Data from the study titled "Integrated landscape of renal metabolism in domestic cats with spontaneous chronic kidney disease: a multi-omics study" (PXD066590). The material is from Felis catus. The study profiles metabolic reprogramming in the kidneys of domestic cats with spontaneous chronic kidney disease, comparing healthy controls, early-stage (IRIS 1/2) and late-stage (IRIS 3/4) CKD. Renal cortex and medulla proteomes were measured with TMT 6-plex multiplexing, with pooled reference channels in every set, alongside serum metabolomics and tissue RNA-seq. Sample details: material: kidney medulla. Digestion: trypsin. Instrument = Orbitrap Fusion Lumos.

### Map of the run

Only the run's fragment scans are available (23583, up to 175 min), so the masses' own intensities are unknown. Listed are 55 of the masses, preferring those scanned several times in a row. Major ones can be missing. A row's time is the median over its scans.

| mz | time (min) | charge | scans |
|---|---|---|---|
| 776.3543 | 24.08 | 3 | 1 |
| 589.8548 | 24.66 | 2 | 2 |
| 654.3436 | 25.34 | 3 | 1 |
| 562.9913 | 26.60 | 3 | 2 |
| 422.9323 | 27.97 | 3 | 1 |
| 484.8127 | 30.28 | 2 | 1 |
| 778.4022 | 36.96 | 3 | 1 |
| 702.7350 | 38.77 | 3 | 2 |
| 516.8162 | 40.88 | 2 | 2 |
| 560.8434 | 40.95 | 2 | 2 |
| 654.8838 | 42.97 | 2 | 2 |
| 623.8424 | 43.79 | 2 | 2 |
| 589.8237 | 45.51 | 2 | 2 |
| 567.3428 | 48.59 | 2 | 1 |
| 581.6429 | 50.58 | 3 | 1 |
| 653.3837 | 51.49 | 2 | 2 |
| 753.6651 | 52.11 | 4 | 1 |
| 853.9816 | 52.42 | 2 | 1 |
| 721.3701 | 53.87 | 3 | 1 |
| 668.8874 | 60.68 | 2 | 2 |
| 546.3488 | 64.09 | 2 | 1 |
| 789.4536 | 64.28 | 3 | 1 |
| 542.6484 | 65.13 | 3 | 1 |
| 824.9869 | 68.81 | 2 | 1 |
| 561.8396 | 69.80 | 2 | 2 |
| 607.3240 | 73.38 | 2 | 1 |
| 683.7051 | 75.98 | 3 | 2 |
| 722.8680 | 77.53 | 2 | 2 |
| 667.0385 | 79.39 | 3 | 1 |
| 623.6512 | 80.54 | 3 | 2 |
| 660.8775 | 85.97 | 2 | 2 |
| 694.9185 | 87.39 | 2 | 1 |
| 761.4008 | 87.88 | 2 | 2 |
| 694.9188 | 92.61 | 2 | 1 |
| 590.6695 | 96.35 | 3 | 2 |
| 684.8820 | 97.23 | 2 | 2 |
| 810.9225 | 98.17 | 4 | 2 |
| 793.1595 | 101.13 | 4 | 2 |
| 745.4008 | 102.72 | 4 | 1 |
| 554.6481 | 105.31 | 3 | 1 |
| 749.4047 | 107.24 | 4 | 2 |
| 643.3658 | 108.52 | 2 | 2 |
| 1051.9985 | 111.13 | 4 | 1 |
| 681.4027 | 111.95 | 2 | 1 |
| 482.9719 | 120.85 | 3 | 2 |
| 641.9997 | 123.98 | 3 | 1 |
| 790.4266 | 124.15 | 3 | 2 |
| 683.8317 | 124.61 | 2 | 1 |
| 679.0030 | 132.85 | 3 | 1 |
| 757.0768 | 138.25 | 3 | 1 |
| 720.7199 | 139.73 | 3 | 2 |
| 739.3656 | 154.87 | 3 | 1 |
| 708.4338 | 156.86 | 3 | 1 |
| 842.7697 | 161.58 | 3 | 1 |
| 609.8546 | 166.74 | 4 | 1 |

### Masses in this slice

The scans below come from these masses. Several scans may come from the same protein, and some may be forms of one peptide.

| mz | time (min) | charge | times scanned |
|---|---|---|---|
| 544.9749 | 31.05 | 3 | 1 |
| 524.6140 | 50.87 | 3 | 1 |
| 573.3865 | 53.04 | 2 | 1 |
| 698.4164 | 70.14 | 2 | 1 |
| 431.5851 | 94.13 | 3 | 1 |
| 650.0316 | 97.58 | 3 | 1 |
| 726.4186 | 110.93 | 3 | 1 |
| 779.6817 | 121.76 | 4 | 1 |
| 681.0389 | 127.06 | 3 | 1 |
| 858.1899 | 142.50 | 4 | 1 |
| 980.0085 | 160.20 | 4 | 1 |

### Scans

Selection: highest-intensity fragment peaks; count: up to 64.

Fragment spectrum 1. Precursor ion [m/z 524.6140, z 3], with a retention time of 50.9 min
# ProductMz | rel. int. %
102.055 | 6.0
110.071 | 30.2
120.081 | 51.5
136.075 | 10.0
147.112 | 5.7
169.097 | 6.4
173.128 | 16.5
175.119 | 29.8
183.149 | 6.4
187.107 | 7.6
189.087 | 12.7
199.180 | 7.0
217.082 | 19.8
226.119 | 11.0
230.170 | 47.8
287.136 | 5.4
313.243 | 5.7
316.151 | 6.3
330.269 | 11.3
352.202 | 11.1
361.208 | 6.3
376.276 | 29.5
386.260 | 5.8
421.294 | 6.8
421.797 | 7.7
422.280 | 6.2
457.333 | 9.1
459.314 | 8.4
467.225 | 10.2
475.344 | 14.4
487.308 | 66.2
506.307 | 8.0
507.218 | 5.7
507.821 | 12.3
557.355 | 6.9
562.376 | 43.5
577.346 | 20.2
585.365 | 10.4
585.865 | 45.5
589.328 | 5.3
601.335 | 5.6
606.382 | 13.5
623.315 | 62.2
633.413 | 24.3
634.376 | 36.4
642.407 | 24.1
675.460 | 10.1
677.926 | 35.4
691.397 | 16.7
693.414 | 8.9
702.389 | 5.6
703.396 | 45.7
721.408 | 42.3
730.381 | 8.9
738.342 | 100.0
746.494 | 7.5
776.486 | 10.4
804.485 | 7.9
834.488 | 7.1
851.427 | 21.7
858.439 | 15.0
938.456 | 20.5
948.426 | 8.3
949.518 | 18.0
First choice: K(tmt)EFSIDVGYER 95%
Source protein: Actin related protein 3 (ACTR3, A0ABI7YWM1)
Fragment annotation: 738.34 -> y6, 487.31 -> b2, 623.32 -> y5, 120.08 -> F immonium, 230.17 -> cleaved tag, 703.40 -> b4-H2O, 721.41 -> b4, 634.38 -> b3, 175.12 -> y1, 851.43 -> y7, 938.46 -> y8, 949.52 -> b6, 606.38 -> a3, 330.27 -> a1, 352.20 -> b4-H2O++, 467.23 -> y3, 136.08 -> Y immonium, 693.41 -> a4, 459.31 -> a2, 834.49 -> b5, 316.15 -> internal-SID, 361.21 -> b4++, 102.06 -> E immonium, 507.22 -> y4-NH3, 287.14 -> y2-NH3

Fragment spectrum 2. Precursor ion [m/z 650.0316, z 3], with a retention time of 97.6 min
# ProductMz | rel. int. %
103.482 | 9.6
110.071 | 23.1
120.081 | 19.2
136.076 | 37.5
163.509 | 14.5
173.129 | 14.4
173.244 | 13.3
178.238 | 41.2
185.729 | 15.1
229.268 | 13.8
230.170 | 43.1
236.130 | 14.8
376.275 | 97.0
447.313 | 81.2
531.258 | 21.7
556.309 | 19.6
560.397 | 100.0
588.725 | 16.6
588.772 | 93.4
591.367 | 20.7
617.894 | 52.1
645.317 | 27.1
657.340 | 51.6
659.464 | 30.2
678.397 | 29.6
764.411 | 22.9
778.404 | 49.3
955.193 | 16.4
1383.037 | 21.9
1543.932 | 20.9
First choice: WK(tmt)DSDEADLVLAK(tmt) 99%
Source protein: Chromobox 3 (CBX3, A0ABI7XN01)
Fragment annotation: 560.40 -> y3, 376.28 -> y1, 588.77 -> b8++, 447.31 -> y2, 230.17 -> cleaved tag, 659.46 -> y4, 645.32 -> b9++, 531.26 -> b7++

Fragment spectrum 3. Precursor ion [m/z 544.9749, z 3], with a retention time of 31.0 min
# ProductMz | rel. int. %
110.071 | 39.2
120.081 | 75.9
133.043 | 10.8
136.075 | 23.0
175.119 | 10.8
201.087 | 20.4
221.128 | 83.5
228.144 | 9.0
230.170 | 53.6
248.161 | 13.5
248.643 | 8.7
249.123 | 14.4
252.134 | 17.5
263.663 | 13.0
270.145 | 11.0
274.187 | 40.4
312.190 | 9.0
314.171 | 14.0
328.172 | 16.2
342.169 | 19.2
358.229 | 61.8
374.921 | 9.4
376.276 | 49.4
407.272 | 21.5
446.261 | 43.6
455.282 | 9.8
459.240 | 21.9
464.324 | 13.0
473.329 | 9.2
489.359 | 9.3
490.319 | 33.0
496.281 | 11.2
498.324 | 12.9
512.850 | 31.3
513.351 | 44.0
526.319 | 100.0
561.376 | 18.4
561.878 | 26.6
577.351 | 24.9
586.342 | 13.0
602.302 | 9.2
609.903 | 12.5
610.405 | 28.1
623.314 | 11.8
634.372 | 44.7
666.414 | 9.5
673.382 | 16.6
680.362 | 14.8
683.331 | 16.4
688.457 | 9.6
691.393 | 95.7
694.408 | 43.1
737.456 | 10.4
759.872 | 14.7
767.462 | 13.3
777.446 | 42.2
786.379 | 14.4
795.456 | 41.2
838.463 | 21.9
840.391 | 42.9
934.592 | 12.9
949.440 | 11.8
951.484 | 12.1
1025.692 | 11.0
First choice: (tmt)-QPAPATFGGSNK(tmt) 99%
Source protein: Microtubule-associated protein (MAP4, A0ABI8AQL9)
Fragment annotation: 526.32 -> b3, 691.39 -> y5, 221.13 -> internal-TF-CO, 120.08 -> F immonium, 358.23 -> b1, 230.17 -> cleaved tag, 376.28 -> y1, 634.37 -> y4, 694.41 -> b5, 777.45 -> b6-H2O, 795.46 -> b6, 490.32 -> y2, 577.35 -> y3, 838.46 -> y6, 252.13 -> internal-PAT-H2O, 673.38 -> y5-H2O, 249.12 -> internal-TF, 767.46 -> a6, 498.32 -> a3, 270.15 -> internal-PAT, 455.28 -> b2, 666.41 -> a5

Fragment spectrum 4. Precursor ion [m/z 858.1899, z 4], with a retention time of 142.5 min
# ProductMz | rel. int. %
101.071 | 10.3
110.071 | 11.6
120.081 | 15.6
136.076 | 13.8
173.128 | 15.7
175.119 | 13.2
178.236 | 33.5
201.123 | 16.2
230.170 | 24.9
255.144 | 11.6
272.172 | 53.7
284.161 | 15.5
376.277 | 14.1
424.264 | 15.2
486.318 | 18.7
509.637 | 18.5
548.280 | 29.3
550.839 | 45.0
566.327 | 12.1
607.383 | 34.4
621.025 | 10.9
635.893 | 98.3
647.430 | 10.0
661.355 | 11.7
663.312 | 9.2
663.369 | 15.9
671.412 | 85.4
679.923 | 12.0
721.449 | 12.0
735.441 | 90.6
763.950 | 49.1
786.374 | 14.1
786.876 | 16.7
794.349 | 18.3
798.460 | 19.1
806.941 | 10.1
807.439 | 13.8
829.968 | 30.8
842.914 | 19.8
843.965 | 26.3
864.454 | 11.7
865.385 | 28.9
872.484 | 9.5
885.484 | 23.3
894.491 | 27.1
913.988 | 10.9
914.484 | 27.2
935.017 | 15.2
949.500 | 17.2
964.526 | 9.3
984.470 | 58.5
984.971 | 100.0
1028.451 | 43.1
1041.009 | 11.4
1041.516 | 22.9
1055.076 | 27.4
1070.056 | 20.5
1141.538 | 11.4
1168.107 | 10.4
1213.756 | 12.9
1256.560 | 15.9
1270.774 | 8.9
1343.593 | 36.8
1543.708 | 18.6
First choice: (tmt)-K(tmt)VAVDELGAQGC(cam)TVTVSDLYAMDFEPR 99%
Source protein: N-ribosyldihydronicotinamide:quinone dehydrogenase 2 (NQO2, A0ABI7XSZ0)
Fragment annotation: 635.89 -> b8++, 735.44 -> b10++, 671.41 -> b9++, 272.17 -> y2, 763.95 -> b11++, 550.84 -> b6++, 1028.45 -> y8, 1343.59 -> y11, 607.38 -> b7++, 548.28 -> y4, 865.39 -> y7, 894.49 -> b13++, 843.97 -> b12++, 230.17 -> cleaved tag, 885.48 -> b13-H2O++, 486.32 -> b5++, 1543.71 -> y13, 794.35 -> y6, 201.12 -> internal-TV, 1256.56 -> y10, 173.13 -> internal-TV-CO, 120.08 -> F immonium, 935.02 -> b14-H2O++, 136.08 -> Y immonium, 175.12 -> y1, 1213.76 -> b7, 255.14 -> y2-NH3, 1141.54 -> y9, 101.07 -> Q immonium, 663.31 -> y5, 1270.77 -> b8

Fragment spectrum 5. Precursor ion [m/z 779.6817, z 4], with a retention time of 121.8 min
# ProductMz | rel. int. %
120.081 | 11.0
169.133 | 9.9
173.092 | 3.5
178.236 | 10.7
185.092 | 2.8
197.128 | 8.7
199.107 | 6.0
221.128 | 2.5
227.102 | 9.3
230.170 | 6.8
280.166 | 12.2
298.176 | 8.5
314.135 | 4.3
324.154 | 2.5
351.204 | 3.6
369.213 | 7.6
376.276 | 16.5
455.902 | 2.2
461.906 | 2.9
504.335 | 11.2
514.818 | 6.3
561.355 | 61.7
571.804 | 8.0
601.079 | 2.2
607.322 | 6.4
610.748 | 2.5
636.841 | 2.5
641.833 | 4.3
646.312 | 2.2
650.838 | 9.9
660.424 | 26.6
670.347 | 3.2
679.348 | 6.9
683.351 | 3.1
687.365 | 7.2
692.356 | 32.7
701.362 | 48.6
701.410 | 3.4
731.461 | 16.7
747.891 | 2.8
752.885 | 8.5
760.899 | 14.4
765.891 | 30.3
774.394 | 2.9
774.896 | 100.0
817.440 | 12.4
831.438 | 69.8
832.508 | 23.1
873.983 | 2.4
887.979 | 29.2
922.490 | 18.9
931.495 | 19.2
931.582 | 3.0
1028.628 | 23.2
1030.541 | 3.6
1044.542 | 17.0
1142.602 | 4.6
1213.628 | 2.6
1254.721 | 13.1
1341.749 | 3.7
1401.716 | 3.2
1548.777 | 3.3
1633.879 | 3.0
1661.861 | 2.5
First choice: (tmt)-SLRDEGPSAASTFIISPEPVTAVGQK(tmt) 99%
Source protein: Microtubule-associated protein (MAP4, A0ABI8AQL9)
Fragment annotation: 774.90 -> b13++, 831.44 -> b14++, 561.36 -> y3, 701.36 -> b12++, 692.36 -> b12-H2O++, 765.89 -> b13-H2O++, 887.98 -> b15++, 660.42 -> y4, 1028.63 -> y8, 832.51 -> y6, 931.50 -> b16++, 922.49 -> b16-H2O++, 1044.54 -> b18++, 731.46 -> y5, 376.28 -> y1, 1254.72 -> y10, 280.17 -> internal-ISP-H2O, 504.34 -> y2, 120.08 -> F immonium, 169.13 -> internal-PV-CO, 650.84 -> b11++, 227.10 -> internal-PE, 197.13 -> internal-PV, 298.18 -> internal-ISP, 571.80 -> b9++, 369.21 -> internal-PVTA, 230.17 -> cleaved tag, 607.32 -> b10++, 514.82 -> y8++, 199.11 -> internal-PE-CO, 1142.60 -> b9, 641.83 -> b11-H2O++, 314.14 -> internal-SPE, 1341.75 -> y11, 173.09 -> internal-TA, 701.41 -> b4, 1548.78 -> b13, 1401.72 -> b12, 1633.88 -> a14, 931.58 -> y7, 185.09 -> internal-PS, 1213.63 -> b10, 1661.86 -> b14, 324.15 -> internal-PEP

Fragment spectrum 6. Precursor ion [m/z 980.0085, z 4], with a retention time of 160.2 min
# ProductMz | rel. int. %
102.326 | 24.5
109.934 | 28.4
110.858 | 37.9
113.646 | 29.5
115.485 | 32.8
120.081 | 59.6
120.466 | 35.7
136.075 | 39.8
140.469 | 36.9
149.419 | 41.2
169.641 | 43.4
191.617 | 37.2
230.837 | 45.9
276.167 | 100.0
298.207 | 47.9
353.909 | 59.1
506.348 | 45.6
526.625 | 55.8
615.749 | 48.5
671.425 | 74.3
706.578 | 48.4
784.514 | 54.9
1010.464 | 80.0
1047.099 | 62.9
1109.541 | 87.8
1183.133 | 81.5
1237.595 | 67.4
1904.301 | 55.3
First choice: (tmt)-TVQLIQALEEVQEFHQLESNLQVC(cam)QFLADTR via the M+1 peak 60%
Source protein: WASH complex subunit 5 (WASHC5, A0ABI7YX44), if the peptide is right
Fragment annotation: 276.17 -> y2, 1109.54 -> y9, 1183.13 -> b18++, 1010.46 -> y8, 671.43 -> b4, 1237.60 -> y10, 120.08 -> F immonium, 784.51 -> b5

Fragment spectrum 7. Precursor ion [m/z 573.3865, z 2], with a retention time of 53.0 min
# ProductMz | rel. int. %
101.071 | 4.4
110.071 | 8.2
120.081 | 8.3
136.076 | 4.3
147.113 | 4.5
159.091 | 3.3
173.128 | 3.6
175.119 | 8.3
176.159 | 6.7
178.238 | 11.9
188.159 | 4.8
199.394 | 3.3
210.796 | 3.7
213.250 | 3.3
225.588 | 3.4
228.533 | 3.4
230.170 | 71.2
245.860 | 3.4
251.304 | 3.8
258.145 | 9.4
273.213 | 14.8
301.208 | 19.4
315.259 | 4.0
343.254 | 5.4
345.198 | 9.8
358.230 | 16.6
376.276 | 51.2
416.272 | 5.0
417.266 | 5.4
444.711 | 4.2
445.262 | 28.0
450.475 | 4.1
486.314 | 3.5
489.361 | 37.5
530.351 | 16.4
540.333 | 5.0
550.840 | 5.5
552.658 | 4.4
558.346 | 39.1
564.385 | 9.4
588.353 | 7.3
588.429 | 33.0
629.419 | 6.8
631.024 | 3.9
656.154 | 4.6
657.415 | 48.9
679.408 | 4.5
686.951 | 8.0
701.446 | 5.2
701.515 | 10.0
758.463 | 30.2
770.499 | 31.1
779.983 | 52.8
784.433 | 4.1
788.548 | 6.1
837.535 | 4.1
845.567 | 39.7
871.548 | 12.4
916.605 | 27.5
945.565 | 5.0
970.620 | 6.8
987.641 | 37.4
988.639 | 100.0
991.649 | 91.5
First choice: (tmt)-AGSIVLK(tmt) 99%
Source protein: Actin-related protein 2/3 complex subunit 5 (ARPC5, A0ABI7WD71)
Fragment annotation: 230.17 -> cleaved tag, 376.28 -> y1, 657.42 -> b5, 845.57 -> y6, 558.35 -> b4, 489.36 -> y2, 588.43 -> y3, 770.50 -> b6, 445.26 -> b3, 301.21 -> b1, 358.23 -> b2, 530.35 -> a4, 273.21 -> a1, 701.52 -> y4, 258.15 -> internal-GSI, 564.39 -> precursor-H2O++, 629.42 -> a5, 788.55 -> y5, 417.27 -> a3, 540.33 -> b4-H2O

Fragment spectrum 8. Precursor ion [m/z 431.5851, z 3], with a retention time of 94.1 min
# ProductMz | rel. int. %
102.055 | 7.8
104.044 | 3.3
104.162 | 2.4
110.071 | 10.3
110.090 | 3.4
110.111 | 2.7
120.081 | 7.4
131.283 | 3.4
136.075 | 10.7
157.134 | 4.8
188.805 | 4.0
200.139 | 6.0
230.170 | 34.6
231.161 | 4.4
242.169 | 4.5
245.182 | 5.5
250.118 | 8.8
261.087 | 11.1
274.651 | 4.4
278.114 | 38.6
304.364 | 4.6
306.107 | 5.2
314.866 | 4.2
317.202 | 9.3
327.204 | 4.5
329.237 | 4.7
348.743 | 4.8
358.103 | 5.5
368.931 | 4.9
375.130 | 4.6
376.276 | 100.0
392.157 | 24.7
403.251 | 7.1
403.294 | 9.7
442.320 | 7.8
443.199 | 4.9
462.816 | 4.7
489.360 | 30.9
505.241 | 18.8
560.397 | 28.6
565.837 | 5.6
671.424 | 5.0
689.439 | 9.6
First choice: NYNLVEALK(tmt) 99%
Source protein: Serpin domain-containing protein (SERPIND1, A0ABI8AET7)
Fragment annotation: 376.28 -> y1, 278.11 -> b2, 230.17 -> cleaved tag, 489.36 -> y2, 560.40 -> y3, 392.16 -> b3, 505.24 -> b4, 261.09 -> b2-NH3, 136.08 -> Y immonium, 689.44 -> y4, 250.12 -> a2, 102.06 -> E immonium, 245.18 -> y2++, 671.42 -> y4-H2O, 375.13 -> b3-NH3, 327.20 -> internal-NLV

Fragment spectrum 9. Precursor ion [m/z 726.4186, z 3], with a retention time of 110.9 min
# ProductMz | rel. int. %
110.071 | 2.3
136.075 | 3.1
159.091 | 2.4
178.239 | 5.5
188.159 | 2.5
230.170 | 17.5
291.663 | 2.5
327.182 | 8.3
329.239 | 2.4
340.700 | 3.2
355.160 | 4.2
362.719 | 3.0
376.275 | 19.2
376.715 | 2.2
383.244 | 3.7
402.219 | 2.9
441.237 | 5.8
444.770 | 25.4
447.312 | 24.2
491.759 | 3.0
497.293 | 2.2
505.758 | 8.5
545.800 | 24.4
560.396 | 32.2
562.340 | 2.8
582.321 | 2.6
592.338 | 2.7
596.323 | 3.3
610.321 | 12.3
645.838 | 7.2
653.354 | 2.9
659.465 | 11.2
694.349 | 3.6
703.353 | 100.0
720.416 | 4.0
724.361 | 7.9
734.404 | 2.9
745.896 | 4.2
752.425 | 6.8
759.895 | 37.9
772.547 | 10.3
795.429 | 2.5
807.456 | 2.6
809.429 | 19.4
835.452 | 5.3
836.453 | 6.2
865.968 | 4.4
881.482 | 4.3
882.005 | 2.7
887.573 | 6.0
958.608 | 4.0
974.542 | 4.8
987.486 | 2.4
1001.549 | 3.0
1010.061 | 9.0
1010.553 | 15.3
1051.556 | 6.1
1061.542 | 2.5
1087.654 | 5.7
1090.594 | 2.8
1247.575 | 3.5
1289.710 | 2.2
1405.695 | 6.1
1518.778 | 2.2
Relative to scan 2, this peptide measures about 229.16 Da heavier. The peaks in common include that scan's y1, y2, y3 and y4. Moved by the same mass, divided by the ion's charge: scan 2's b7++ to 645.84, b8++ to 703.35, b9++ to 759.90.
First choice: (tmt)-WK(tmt)DSDEADLVLAK(tmt) 99%
Source protein: Chromobox 3 (CBX3, A0ABI7XN01)
Fragment annotation: 703.35 -> b8++, 759.90 -> b9++, 560.40 -> y3, 444.77 -> b3++, 545.80 -> b5++, 447.31 -> y2, 809.43 -> b10++, 376.28 -> y1, 230.17 -> cleaved tag, 610.32 -> b6++, 659.47 -> y4, 772.55 -> y5, 645.84 -> b7++, 1405.70 -> b8, 887.57 -> y6, 1087.65 -> y8, 865.97 -> b11++, 720.42 -> precursor-H2O+++, 958.61 -> y7, 694.35 -> b8-H2O++, 1090.59 -> b5, 159.09 -> W immonium, 1289.71 -> y10, 1518.78 -> b9

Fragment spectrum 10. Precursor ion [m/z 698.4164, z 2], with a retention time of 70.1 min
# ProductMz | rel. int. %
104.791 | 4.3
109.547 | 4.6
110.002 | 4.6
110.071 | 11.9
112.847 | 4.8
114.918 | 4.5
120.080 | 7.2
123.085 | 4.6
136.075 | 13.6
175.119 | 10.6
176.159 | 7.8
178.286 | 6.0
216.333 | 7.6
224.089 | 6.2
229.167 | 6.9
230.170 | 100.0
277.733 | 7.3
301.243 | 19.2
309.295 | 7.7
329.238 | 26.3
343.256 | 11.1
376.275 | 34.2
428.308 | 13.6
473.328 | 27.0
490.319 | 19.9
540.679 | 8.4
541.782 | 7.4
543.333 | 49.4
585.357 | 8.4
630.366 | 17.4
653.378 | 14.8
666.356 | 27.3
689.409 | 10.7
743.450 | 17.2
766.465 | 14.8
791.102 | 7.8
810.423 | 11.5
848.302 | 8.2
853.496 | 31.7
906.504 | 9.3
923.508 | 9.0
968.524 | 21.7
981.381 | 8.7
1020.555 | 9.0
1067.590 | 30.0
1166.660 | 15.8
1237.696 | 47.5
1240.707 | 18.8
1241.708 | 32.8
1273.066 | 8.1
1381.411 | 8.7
First choice: (tmt)-VVDSLYNK(tmt) 99%
Source protein: PCI domain-containing protein (PSMD11, A0ABI7XZ17)
Fragment annotation: 230.17 -> cleaved tag, 543.33 -> b3, 376.28 -> y1, 853.50 -> y5, 1067.59 -> y7, 329.24 -> b1, 968.52 -> y6, 490.32 -> y2, 301.24 -> a1, 630.37 -> b4, 743.45 -> b5, 653.38 -> y3, 766.47 -> y4, 428.31 -> b2, 136.08 -> Y immonium, 689.41 -> precursor-H2O++, 906.50 -> b6, 1020.56 -> b7

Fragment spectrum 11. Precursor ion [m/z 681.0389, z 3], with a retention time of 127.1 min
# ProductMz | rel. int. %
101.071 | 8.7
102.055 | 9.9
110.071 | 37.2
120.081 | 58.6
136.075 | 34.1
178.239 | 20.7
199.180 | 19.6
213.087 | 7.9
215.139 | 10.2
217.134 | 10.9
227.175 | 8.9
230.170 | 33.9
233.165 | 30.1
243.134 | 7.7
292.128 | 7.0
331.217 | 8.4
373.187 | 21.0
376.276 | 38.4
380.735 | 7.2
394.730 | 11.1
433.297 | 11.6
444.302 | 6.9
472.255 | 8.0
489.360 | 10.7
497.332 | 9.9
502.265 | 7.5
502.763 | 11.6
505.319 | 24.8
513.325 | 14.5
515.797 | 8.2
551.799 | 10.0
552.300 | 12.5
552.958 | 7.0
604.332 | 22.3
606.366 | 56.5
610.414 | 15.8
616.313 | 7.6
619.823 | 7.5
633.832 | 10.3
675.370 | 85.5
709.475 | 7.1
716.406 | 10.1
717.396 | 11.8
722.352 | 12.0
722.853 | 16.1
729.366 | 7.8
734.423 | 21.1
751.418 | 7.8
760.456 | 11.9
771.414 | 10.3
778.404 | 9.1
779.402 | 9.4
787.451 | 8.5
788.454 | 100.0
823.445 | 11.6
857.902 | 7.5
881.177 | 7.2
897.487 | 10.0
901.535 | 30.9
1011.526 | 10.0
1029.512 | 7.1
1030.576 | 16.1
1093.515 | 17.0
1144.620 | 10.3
First choice: (tmt)-TIC(cam)AILENYQTEK(tmt) 99%
Source protein: serine--tRNA ligase (SARS1, A0ABI7ZLF4)
Fragment annotation: 788.45 -> b5, 675.37 -> b4, 606.37 -> y3, 376.28 -> y1, 136.08 -> Y immonium, 230.17 -> cleaved tag, 901.54 -> b6, 505.32 -> y2, 604.33 -> b3, 734.42 -> y4, 199.18 -> internal-IL-CO, 1030.58 -> b7, 760.46 -> a5, 717.40 -> y4-NH3, 1144.62 -> b8, 215.14 -> internal-LE-CO, 716.41 -> y4-H2O, 1011.53 -> y6, 897.49 -> y5, 102.06 -> E immonium, 227.18 -> internal-IL, 101.07 -> Q immonium, 331.22 -> b1, 243.13 -> internal-LE, 292.13 -> internal-YQ, 444.30 -> b2

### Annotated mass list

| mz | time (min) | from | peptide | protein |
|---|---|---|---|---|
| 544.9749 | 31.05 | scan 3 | (tmt)-QPAPATFGGSNK(tmt) | MAP4 |
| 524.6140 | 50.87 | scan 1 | K(tmt)EFSIDVGYER | ACTR3 |
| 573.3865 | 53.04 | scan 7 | (tmt)-AGSIVLK(tmt) | ARPC5 |
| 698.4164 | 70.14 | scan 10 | (tmt)-VVDSLYNK(tmt) | PSMD11 |
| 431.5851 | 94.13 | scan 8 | NYNLVEALK(tmt) | SERPIND1 |
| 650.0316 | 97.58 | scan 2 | WK(tmt)DSDEADLVLAK(tmt) | CBX3 |
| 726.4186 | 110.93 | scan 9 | (tmt)-WK(tmt)DSDEADLVLAK(tmt) | CBX3 |
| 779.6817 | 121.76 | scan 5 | (tmt)-SLRDEGPSAASTFIISPEPVTAVGQK(tmt) | MAP4 |
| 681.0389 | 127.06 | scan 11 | (tmt)-TIC(cam)AILENYQTEK(tmt) | SARS1 |
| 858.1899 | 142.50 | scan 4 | (tmt)-K(tmt)VAVDELGAQGC(cam)TVTVSDLYAMDFEPR | NQO2 |
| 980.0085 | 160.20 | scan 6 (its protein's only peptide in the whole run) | (tmt)-TVQLIQALEEVQEFHQLESNLQVC(cam)QFLADTR via the M+1 peak (uncertain) | WASHC5, if the peptide is right (rests on one peptide) |

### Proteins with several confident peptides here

- Scans 3 and 5: 2 peptides of Microtubule-associated protein (MAP4, A0ABI8AQL9). These scans cover residues 592-617 and 710-721 of its 1134 residues.